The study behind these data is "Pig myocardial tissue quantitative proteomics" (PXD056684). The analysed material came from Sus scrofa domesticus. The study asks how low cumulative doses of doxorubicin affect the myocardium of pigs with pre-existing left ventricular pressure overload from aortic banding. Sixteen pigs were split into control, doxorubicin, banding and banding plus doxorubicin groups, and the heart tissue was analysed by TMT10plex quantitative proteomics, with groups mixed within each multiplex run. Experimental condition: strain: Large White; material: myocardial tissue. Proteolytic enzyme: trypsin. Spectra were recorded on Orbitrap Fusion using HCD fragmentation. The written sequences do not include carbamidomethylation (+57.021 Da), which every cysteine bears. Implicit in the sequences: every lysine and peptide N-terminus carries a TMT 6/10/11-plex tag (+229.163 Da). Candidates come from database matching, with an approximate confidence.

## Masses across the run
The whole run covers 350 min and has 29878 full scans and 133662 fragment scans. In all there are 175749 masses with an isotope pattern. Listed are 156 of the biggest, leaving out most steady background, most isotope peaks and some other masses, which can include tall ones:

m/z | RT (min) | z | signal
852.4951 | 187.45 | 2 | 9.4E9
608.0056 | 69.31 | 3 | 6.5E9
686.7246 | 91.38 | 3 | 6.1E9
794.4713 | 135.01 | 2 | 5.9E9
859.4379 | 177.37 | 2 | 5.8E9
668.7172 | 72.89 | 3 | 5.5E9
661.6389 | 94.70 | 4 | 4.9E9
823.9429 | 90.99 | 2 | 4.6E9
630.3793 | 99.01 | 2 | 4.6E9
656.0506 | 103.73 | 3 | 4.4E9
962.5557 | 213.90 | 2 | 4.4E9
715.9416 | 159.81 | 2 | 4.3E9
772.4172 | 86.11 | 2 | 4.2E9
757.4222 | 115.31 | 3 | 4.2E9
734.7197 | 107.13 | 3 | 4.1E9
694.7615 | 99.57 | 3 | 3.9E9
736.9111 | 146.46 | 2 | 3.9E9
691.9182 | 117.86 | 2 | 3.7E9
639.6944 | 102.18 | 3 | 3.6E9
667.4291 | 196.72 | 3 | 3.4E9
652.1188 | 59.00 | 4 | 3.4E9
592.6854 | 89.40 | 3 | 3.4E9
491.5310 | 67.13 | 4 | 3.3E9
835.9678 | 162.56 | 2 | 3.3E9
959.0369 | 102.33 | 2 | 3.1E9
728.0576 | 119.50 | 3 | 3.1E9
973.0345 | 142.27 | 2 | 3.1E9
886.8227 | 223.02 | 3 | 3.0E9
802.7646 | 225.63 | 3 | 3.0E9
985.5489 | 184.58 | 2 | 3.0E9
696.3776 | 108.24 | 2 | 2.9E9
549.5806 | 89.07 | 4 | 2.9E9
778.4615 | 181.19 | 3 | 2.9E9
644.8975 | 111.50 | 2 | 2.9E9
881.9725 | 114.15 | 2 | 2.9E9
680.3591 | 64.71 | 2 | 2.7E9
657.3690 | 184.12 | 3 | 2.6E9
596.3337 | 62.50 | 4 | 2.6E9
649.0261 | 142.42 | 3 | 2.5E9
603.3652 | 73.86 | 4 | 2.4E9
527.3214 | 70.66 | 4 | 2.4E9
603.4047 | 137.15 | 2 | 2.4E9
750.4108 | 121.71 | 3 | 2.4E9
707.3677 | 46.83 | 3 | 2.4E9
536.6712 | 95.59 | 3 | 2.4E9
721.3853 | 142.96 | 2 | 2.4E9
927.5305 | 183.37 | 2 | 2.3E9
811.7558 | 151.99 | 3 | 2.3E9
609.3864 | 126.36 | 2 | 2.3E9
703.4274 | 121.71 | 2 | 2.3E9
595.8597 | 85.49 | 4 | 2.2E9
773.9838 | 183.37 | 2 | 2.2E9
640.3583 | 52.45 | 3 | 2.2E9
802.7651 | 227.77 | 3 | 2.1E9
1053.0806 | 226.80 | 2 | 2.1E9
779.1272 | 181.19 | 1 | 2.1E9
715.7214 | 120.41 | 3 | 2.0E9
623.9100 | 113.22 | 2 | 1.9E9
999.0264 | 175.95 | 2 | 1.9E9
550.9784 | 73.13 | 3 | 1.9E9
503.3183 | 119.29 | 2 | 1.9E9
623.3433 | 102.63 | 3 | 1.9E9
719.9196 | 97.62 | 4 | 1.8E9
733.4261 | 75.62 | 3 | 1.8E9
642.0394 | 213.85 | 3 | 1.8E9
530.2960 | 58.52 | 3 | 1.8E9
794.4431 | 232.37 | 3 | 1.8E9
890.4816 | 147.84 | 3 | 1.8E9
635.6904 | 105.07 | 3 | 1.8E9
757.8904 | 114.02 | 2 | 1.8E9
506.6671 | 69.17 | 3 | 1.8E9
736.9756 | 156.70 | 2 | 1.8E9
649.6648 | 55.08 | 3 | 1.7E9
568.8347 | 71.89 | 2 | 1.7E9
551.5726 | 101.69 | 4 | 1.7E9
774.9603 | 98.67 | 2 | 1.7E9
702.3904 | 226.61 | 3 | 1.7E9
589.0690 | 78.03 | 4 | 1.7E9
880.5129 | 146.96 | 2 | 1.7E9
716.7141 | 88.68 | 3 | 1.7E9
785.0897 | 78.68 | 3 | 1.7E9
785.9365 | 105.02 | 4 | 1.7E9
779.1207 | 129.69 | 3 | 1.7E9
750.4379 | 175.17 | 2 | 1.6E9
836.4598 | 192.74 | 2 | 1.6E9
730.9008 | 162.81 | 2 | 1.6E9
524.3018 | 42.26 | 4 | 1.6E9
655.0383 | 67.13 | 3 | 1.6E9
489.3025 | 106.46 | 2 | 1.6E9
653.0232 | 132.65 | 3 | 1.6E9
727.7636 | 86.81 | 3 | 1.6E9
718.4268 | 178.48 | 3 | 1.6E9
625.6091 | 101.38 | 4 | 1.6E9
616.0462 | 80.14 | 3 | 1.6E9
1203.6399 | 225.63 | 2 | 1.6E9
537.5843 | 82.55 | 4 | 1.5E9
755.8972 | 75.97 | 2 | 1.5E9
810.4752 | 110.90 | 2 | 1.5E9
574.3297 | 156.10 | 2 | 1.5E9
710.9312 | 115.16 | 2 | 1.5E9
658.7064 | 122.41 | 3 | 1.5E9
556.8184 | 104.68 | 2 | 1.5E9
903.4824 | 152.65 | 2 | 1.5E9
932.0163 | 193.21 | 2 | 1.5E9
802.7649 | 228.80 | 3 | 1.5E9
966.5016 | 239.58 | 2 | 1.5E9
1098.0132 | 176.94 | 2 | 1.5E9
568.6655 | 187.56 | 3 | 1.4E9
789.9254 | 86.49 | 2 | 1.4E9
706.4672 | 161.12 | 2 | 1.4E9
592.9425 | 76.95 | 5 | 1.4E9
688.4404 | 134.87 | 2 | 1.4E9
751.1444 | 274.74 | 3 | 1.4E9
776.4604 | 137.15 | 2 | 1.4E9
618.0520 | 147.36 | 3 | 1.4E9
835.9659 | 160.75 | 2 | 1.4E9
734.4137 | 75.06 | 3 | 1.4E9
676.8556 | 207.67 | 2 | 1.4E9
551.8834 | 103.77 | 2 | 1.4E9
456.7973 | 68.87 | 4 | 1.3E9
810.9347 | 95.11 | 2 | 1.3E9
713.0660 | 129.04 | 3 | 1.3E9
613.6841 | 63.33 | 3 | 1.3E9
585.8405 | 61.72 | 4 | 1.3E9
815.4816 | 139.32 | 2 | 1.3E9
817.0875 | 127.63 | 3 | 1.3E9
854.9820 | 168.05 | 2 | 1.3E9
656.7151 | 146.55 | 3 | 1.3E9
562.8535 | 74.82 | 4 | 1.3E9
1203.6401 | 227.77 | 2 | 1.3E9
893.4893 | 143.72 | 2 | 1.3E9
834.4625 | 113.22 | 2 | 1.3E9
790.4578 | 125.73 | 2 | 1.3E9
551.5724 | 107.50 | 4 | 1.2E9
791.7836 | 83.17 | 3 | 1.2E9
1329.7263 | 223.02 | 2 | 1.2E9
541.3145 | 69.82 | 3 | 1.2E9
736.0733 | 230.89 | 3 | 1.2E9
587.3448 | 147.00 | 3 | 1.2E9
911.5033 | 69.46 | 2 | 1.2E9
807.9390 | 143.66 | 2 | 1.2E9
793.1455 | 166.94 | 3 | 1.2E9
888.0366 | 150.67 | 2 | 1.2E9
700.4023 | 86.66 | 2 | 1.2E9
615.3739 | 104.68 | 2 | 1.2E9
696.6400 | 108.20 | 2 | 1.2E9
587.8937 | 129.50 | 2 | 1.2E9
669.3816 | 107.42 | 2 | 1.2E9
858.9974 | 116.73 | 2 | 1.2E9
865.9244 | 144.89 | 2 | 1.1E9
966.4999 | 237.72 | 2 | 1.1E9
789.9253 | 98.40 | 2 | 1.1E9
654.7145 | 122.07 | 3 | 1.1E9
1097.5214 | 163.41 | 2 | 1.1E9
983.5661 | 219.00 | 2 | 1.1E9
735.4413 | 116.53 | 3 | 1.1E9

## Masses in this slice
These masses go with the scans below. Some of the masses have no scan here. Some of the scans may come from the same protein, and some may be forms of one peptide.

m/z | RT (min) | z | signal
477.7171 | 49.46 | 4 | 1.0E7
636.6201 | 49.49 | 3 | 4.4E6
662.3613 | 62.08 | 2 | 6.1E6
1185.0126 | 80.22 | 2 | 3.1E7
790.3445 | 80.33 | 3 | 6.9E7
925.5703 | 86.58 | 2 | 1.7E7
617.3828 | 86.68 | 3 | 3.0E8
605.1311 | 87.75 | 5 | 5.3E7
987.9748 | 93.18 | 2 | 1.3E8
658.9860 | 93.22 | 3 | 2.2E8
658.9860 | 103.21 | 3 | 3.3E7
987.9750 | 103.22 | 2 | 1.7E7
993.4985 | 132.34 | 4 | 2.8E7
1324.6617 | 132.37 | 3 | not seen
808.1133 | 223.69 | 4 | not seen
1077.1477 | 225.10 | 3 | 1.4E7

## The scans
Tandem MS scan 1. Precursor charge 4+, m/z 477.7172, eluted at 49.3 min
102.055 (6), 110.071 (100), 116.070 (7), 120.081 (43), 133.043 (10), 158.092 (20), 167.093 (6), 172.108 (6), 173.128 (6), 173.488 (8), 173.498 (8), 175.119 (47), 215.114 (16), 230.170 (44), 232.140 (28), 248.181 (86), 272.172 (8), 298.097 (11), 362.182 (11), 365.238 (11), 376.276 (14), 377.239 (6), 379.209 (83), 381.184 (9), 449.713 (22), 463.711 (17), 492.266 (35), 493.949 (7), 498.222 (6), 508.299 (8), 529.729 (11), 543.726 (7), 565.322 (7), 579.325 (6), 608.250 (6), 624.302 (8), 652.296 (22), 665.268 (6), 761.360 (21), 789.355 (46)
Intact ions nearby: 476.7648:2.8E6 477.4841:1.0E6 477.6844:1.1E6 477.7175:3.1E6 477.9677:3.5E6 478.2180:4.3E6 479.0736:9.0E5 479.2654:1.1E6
Leading candidate: FDCHHCENSLFGR, 0.99
Source protein: Four and a half LIM domains 2 (A0A8D0RCU1)
Annotated peaks:
m/z 102.055: immonium E
m/z 110.071: immonium H
m/z 120.081: immonium F
m/z 133.043: immonium C(cam)
m/z 158.092: y1-NH3
m/z 175.119: y1
m/z 215.114: y2-NH3
m/z 230.170: cleaved tag
m/z 232.140: y2
m/z 298.097: int. CH
m/z 362.182: y3-NH3
m/z 377.239: b1
m/z 379.209: y3
m/z 463.711: b5 2+
m/z 492.266: b2
m/z 543.726: b6 2+
m/z 579.325: y5
m/z 608.250: b7 2+
m/z 624.302: a3
m/z 652.296: b3
m/z 665.268: b8 2+
m/z 761.360: a4
m/z 789.355: b4

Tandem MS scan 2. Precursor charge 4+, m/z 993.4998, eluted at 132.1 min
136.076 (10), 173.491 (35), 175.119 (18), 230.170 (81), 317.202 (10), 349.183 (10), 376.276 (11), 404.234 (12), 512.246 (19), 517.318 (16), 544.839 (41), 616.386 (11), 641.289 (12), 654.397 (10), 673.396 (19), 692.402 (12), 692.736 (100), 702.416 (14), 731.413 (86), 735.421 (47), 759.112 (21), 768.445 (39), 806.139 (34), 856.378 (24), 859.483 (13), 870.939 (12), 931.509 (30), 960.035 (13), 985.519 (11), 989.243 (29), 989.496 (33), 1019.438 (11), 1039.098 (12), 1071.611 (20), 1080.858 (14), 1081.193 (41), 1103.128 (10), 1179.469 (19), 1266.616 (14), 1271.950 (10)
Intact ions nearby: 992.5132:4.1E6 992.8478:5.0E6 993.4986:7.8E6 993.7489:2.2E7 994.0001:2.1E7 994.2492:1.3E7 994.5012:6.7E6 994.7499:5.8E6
Leading candidate: SSLVDKPFAAKEDQVLCTDCYSQEYSSR, 0.99
Source protein: Four and a half LIM domains 2 (A0A8D0RCU1)
Annotated peaks:
m/z 136.076: immonium Y
m/z 175.119: y1
m/z 230.170: cleaved tag
m/z 317.202: b1
m/z 349.183: y3
m/z 404.234: b2
m/z 512.246: y4
m/z 517.318: b3
m/z 544.839: b6 2+
m/z 616.386: b4
m/z 641.289: y5
m/z 654.397: b12 3+
m/z 692.736: b13 3+
m/z 702.416: b9 2+
m/z 731.413: b5
m/z 735.421: b14 3+
m/z 768.445: b15 3+
m/z 806.139: b16 3+
m/z 856.378: y7
m/z 859.483: b17 3+
m/z 931.509: b19 3+
m/z 989.243: parent-NH3 4+
m/z 989.496: parent-NH3 4+ iso1
m/z 1019.438: y8
m/z 1080.858: y23 3+
m/z 1081.193: y23 3+ iso1
m/z 1179.469: y9

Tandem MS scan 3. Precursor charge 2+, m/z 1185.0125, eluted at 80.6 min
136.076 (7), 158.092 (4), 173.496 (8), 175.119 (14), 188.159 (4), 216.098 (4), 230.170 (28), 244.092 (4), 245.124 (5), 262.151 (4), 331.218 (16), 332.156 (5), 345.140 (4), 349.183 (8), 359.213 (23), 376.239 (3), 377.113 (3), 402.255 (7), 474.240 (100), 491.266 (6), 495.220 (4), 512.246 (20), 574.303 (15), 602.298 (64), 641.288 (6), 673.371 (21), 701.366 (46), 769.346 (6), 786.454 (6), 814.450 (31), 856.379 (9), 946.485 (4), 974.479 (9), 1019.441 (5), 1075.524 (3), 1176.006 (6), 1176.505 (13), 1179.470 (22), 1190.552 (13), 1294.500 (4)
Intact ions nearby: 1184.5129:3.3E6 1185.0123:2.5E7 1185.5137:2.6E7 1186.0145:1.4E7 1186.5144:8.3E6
Against scan 2, this peptide measures about 1601.96 Da lighter. The peaks in common include that scan's y1, y3, y4, y5, y7, y8 and y9.
Leading candidate: EDQVLCTDCYSQEYSSR, 0.99
Source protein: Four and a half LIM domains 2 (A0A8D0RCU1)
Annotated peaks:
m/z 136.076: immonium Y
m/z 158.092: y1-NH3
m/z 175.119: y1
m/z 216.098: int. SQ
m/z 230.170: cleaved tag
m/z 244.092: int. DQ
m/z 245.124: y2-NH3
m/z 262.151: y2
m/z 331.218: a1
m/z 332.156: y3-NH3
m/z 345.140: int. SQE
m/z 349.183: y3
m/z 359.213: b1
m/z 377.113: int. CTD
m/z 474.240: b2
m/z 495.220: y4-NH3
m/z 512.246: y4
m/z 574.303: a3
m/z 602.298: b3
m/z 641.288: y5
m/z 673.371: a4
m/z 701.366: b4
m/z 769.346: y6
m/z 786.454: a5
m/z 814.450: b5
m/z 856.379: y7
m/z 946.485: a6
m/z 974.479: b6
m/z 1019.441: y8
m/z 1075.524: b7
m/z 1176.006: parent-H2O 2+
m/z 1176.505: parent-NH3 2+
m/z 1179.470: y9
m/z 1190.552: b8
m/z 1294.500: y10

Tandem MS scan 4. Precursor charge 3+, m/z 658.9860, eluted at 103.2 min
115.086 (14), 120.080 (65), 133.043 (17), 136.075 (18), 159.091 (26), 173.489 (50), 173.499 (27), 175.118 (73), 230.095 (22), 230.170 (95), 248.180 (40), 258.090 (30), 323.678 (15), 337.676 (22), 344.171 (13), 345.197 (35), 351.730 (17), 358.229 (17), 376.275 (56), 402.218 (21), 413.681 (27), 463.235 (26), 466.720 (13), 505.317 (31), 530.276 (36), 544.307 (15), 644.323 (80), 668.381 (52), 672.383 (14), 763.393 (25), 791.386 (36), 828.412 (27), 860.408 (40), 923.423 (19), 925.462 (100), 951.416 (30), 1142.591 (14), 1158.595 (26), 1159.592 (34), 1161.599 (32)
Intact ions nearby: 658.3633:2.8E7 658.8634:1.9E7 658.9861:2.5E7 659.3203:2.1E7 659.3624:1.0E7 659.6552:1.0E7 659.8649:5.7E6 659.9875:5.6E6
Leading candidate: DGQNFCVPCYEK, 0.99
Source protein: Four and a half LIM domains 2 (A0A8D0RCU1)
Annotated peaks:
m/z 120.080: immonium F
m/z 133.043: immonium C(cam)
m/z 136.075: immonium Y
m/z 230.095: int. PC-CO
m/z 230.170: cleaved tag
m/z 258.090: int. PC
m/z 345.197: b1
m/z 376.275: y1
m/z 402.218: b2
m/z 463.235: y5 2+
m/z 505.317: y2
m/z 530.276: b3
m/z 644.323: b4
m/z 668.381: y3
m/z 763.393: a5
m/z 791.386: b5
m/z 828.412: y4
m/z 923.423: a6
m/z 925.462: y5
m/z 951.416: b6

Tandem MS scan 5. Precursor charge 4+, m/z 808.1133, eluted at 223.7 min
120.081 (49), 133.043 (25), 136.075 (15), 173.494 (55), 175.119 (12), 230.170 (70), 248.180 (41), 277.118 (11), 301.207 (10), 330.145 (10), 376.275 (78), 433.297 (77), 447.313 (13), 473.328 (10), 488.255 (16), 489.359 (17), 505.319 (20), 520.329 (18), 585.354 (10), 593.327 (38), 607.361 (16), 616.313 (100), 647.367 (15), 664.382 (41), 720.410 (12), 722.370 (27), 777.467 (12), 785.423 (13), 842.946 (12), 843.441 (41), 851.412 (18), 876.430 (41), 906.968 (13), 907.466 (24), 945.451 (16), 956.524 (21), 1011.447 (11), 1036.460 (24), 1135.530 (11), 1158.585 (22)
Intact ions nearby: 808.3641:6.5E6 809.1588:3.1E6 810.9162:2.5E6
Leading candidate: EEQPYCVGCFEALFASTCEECGK, 0.99
Source protein: Four and a half LIM domains 2 (A0A8D0RCU1)
Annotated peaks:
m/z 120.081: immonium F
m/z 133.043: immonium C(cam)
m/z 136.075: immonium Y
m/z 230.170: cleaved tag
m/z 277.118: int. FE
m/z 376.275: y1
m/z 433.297: y2
m/z 488.255: b2
m/z 593.327: y3
m/z 616.313: b3
m/z 722.370: y4
m/z 851.412: y5
m/z 876.430: b5
m/z 1011.447: y6
m/z 1036.460: b6
m/z 1135.530: b7

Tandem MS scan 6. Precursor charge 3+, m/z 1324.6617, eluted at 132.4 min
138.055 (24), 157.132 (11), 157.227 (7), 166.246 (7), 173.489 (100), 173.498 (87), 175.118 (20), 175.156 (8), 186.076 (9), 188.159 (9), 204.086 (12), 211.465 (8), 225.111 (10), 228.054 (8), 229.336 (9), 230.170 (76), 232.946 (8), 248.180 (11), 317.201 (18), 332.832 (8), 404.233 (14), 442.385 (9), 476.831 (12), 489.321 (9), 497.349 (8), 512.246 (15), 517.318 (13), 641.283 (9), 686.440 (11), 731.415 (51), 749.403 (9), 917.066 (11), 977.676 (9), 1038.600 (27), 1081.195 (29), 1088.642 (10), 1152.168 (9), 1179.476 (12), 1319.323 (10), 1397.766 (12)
Leading candidate: SSLVDKPFAAKEDQVLCTDCYSQEYSSR with an M+1 precursor, 0.90
Source protein: Four and a half LIM domains 2 (A0A8D0RCU1)
Annotated peaks:
m/z 175.118: y1
m/z 230.170: cleaved tag
m/z 317.201: b1
m/z 404.233: b2
m/z 489.321: a3
m/z 512.246: y4
m/z 517.318: b3
m/z 641.283: y5
m/z 731.415: b5
m/z 1038.600: b13 2+
m/z 1152.168: b15 2+
m/z 1179.476: y9

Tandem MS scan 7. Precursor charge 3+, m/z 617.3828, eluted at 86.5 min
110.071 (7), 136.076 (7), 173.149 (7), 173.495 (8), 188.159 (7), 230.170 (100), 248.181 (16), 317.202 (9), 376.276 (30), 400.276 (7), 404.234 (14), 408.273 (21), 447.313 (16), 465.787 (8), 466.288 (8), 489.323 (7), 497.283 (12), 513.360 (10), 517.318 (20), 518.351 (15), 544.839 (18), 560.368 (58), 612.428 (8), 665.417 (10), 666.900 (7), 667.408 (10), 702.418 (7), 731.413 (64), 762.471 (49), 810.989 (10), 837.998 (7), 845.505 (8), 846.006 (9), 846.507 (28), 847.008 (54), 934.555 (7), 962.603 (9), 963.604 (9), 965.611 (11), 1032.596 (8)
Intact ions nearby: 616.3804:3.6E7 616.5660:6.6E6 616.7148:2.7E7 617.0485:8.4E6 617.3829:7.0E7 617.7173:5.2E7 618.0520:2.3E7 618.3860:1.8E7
Compared with scan 2, the neutral mass is about 2120.84 Da lighter. Shared peaks include scan 2's b1, b2, b3, b5, b6 2+ and b9 2+.
Leading candidate: SSLVDKPFAAK, 0.99
Source protein: Four and a half LIM domains 2 (A0A8D0RCU1)
Annotated peaks:
m/z 230.170: cleaved tag
m/z 317.202: b1
m/z 376.276: y1
m/z 404.234: b2
m/z 447.313: y2
m/z 489.323: a3
m/z 517.318: b3
m/z 518.351: y3
m/z 544.839: b6 2+
m/z 560.368: y6 2+
m/z 665.417: y4
m/z 666.900: b8 2+
m/z 702.418: b9 2+
m/z 731.413: b5
m/z 762.471: y5

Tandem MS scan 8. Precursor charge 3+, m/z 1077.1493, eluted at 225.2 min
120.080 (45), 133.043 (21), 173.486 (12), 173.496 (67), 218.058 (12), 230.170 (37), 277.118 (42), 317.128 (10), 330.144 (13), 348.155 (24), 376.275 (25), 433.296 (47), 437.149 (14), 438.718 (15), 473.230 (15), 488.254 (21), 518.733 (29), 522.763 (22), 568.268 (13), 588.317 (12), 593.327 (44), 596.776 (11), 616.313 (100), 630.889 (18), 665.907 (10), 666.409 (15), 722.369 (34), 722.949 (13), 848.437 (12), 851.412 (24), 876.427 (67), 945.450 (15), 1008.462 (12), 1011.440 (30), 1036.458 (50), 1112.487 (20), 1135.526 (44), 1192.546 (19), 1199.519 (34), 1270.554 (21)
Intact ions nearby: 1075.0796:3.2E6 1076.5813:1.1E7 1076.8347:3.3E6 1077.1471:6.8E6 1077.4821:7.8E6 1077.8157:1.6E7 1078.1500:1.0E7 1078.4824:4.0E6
Same neutral mass as scan 5, at another charge, but 2 min later. Recurring here: that scan's b6, b7, y1, y2, y3, y4, y5 and y6.
Leading candidate: EEQPYCVGCFEALFASTCEECGK, 0.99
Source protein: Four and a half LIM domains 2 (A0A8D0RCU1)
Annotated peaks:
m/z 120.080: immonium F
m/z 133.043: immonium C(cam)
m/z 218.058: int. GC
m/z 230.170: cleaved tag
m/z 277.118: int. FE
m/z 317.128: int. CVG
m/z 330.144: int. FEA-H2O
m/z 348.155: int. FEA
m/z 376.275: y1
m/z 433.296: y2
m/z 437.149: int. CFE
m/z 488.254: b2
m/z 588.317: a3
m/z 593.327: y3
m/z 616.313: b3
m/z 722.369: y4
m/z 848.437: a5
m/z 851.412: y5
m/z 876.427: b5
m/z 1008.462: a6
m/z 1011.440: y6
m/z 1036.458: b6
m/z 1112.487: y7
m/z 1135.526: b7
m/z 1192.546: b8
m/z 1199.519: y8
m/z 1270.554: y9

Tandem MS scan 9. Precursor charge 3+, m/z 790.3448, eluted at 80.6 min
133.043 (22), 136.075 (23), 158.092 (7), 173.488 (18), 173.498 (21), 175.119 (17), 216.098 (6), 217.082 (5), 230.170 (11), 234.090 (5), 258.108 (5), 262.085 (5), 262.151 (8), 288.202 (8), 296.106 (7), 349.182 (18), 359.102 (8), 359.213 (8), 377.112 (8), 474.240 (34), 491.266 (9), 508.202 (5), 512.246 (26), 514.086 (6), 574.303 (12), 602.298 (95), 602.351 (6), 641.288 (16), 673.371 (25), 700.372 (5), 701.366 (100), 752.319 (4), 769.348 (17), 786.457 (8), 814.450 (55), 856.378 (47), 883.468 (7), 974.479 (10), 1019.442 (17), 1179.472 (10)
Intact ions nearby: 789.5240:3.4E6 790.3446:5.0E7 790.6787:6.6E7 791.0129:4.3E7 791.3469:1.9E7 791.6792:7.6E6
The same neutral mass as scan 3, in a different charge state and at about the same time. The peaks in common include scan 3's y2, y3, y4, y5, y6, y7, y8 and y9.
Leading candidate: EDQVLCTDCYSQEYSSR, 0.99
Source protein: Four and a half LIM domains 2 (A0A8D0RCU1)
Annotated peaks:
m/z 133.043: immonium C(cam)
m/z 136.075: immonium Y
m/z 158.092: y1-NH3
m/z 175.119: y1
m/z 216.098: int. SQ
m/z 217.082: int. TD
m/z 230.170: cleaved tag
m/z 234.090: int. CT-CO
m/z 258.108: int. QE
m/z 262.085: int. CT
m/z 262.151: y2
m/z 349.182: y3
m/z 359.102: int. CTD-H2O
m/z 359.213: b1
m/z 377.112: int. CTD
m/z 474.240: b2
m/z 508.202: int. YSQE
m/z 512.246: y4
m/z 574.303: a3
m/z 602.298: b3
m/z 641.288: y5
m/z 673.371: a4
m/z 701.366: b4
m/z 752.319: y6-NH3
m/z 769.348: y6
m/z 786.457: a5
m/z 814.450: b5
m/z 856.378: y7
m/z 974.479: b6
m/z 1019.442: y8
m/z 1179.472: y9

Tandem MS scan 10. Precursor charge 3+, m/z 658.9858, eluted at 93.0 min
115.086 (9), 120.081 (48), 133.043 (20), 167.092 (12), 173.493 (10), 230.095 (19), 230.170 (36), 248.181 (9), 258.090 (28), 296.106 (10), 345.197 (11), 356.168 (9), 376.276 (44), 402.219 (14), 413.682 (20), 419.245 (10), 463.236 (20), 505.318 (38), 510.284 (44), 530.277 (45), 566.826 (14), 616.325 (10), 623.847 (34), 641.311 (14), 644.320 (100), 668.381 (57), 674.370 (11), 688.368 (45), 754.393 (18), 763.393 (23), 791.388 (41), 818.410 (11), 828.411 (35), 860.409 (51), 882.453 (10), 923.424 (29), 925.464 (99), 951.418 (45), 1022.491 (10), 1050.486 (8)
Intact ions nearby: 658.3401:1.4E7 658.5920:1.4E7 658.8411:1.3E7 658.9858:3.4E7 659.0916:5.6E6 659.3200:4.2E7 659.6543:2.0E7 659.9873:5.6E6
The same precursor as scan 4, but 10 min earlier. Shared peaks include scan 4's b5, b6, y1, y2, y3, y4, y5 and y5 2+.
Leading candidate: DGQNFCVPCYEK, 0.99
Source protein: Four and a half LIM domains 2 (A0A8D0RCU1)
Annotated peaks:
m/z 120.081: immonium F
m/z 133.043: immonium C(cam)
m/z 230.095: int. PC-CO
m/z 230.170: cleaved tag
m/z 258.090: int. PC
m/z 345.197: b1
m/z 376.276: y1
m/z 402.219: b2
m/z 463.236: y5 2+
m/z 505.318: y2
m/z 530.277: b3
m/z 616.325: a4
m/z 644.320: b4
m/z 668.381: y3
m/z 763.393: a5
m/z 791.388: b5
m/z 828.411: y4
m/z 923.424: a6
m/z 925.464: y5
m/z 951.418: b6
m/z 1022.491: a7
m/z 1050.486: b7

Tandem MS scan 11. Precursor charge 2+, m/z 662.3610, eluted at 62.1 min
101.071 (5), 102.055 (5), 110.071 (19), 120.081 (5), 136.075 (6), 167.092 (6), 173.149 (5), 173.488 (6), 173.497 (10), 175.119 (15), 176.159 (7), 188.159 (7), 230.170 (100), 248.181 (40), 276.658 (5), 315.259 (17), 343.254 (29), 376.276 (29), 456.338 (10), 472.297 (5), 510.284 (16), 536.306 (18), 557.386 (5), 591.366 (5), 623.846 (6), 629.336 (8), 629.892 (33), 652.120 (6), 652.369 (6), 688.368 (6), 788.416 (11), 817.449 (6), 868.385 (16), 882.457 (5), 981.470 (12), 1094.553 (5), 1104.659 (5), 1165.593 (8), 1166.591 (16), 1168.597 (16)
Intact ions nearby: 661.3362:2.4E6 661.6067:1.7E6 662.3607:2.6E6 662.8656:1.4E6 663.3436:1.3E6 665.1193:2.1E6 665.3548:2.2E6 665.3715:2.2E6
Leading candidate: LIGCDCK, 0.99
Source protein: Four and a half LIM domains 2 (A0A8D0RCU1)
Annotated peaks:
m/z 230.170: cleaved tag
m/z 315.259: a1
m/z 343.254: b1
m/z 376.276: y1
m/z 456.338: b2
m/z 536.306: y2
m/z 788.416: b5
m/z 868.385: y5
m/z 981.470: y6

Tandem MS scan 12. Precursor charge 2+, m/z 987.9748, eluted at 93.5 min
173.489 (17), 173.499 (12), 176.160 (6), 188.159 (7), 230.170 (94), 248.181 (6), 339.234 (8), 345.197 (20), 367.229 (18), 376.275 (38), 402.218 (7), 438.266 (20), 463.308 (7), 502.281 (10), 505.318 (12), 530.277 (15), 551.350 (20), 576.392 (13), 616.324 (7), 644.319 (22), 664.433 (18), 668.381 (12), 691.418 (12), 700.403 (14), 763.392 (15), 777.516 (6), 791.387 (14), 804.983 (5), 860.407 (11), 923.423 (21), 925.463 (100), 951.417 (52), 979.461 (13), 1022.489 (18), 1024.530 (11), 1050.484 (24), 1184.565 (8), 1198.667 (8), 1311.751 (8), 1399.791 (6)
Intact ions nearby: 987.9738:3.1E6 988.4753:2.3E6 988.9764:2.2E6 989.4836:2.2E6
The same neutral mass as scan 10, at another charge. The peaks in common include that scan's b4, b5, b6, b7, y1, y2, y3 and y5.
Leading candidate: DGQNFCVPCYEK, 0.99
Source protein: Four and a half LIM domains 2 (A0A8D0RCU1)
Annotated peaks:
m/z 230.170: cleaved tag
m/z 345.197: b1
m/z 376.275: y1
m/z 402.218: b2
m/z 502.281: a3
m/z 505.318: y2
m/z 530.277: b3
m/z 616.324: a4
m/z 644.319: b4
m/z 668.381: y3
m/z 763.392: a5
m/z 791.387: b5
m/z 923.423: a6
m/z 925.463: y5
m/z 951.417: b6
m/z 979.461: parent-NH3 2+
m/z 1022.489: a7
m/z 1024.530: y6
m/z 1050.484: b7
m/z 1184.565: y7

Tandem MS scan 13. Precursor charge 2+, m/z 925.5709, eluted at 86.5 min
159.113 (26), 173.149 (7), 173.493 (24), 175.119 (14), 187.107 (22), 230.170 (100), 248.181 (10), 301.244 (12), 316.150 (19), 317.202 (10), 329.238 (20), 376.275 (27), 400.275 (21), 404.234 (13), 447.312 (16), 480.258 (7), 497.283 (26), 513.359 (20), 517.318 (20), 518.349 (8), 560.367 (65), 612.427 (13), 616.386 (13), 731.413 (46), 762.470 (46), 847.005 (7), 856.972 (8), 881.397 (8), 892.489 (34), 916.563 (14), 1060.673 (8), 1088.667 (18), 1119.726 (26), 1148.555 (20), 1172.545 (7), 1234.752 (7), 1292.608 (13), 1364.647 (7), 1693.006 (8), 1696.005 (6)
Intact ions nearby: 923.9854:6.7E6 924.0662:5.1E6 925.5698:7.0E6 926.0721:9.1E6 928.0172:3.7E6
Same neutral mass as scan 7, in a different charge state and at about the same time. Recurring here: that scan's b2, b3, b5, y1, y2, y3, y5 and y6 2+.
Leading candidate: SSLVDKPFAAK, 0.99
Source protein: Four and a half LIM domains 2 (A0A8D0RCU1)
Annotated peaks:
m/z 230.170: cleaved tag
m/z 317.202: b1
m/z 376.275: y1
m/z 404.234: b2
m/z 447.312: y2
m/z 517.318: b3
m/z 518.349: y3
m/z 560.367: y6 2+
m/z 616.386: b4
m/z 731.413: b5
m/z 762.470: y5
m/z 916.563: parent-H2O 2+
m/z 1060.673: a6
m/z 1088.667: b6
m/z 1119.726: y6
m/z 1234.752: y7

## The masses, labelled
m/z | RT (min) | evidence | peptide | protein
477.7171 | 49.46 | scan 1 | FDCHHCENSLFGR | Four and a half LIM domains 2 (A0A8D0RCU1)
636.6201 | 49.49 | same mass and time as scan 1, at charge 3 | FDCHHCENSLFGR | Four and a half LIM domains 2 (A0A8D0RCU1)
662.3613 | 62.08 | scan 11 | LIGCDCK | Four and a half LIM domains 2 (A0A8D0RCU1)
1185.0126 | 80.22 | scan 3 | EDQVLCTDCYSQEYSSR | Four and a half LIM domains 2 (A0A8D0RCU1)
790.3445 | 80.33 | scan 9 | EDQVLCTDCYSQEYSSR | Four and a half LIM domains 2 (A0A8D0RCU1)
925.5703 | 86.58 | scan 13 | SSLVDKPFAAK | Four and a half LIM domains 2 (A0A8D0RCU1)
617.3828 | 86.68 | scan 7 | SSLVDKPFAAK | Four and a half LIM domains 2 (A0A8D0RCU1)
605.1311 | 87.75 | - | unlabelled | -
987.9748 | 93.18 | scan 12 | DGQNFCVPCYEK | Four and a half LIM domains 2 (A0A8D0RCU1)
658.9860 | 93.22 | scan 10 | DGQNFCVPCYEK | Four and a half LIM domains 2 (A0A8D0RCU1)
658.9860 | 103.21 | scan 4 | DGQNFCVPCYEK | Four and a half LIM domains 2 (A0A8D0RCU1)
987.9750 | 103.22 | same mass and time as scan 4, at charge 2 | DGQNFCVPCYEK | Four and a half LIM domains 2 (A0A8D0RCU1)
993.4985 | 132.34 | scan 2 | SSLVDKPFAAKEDQVLCTDCYSQEYSSR | Four and a half LIM domains 2 (A0A8D0RCU1)
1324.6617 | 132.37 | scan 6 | SSLVDKPFAAKEDQVLCTDCYSQEYSSR with an M+1 precursor | Four and a half LIM domains 2 (A0A8D0RCU1)
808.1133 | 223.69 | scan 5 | EEQPYCVGCFEALFASTCEECGK | Four and a half LIM domains 2 (A0A8D0RCU1)
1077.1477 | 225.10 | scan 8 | EEQPYCVGCFEALFASTCEECGK | Four and a half LIM domains 2 (A0A8D0RCU1)

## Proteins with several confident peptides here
- Scans 1, 2, 3, 4, 5, 6, 7, 8, 9, 10, 11, 12 and 13: 7 peptides of Four and a half LIM domains 2 (A0A8D0RCU1). These scans cover residues 59-71, 77-106, 127-154 and 199-210 of its 333 residues.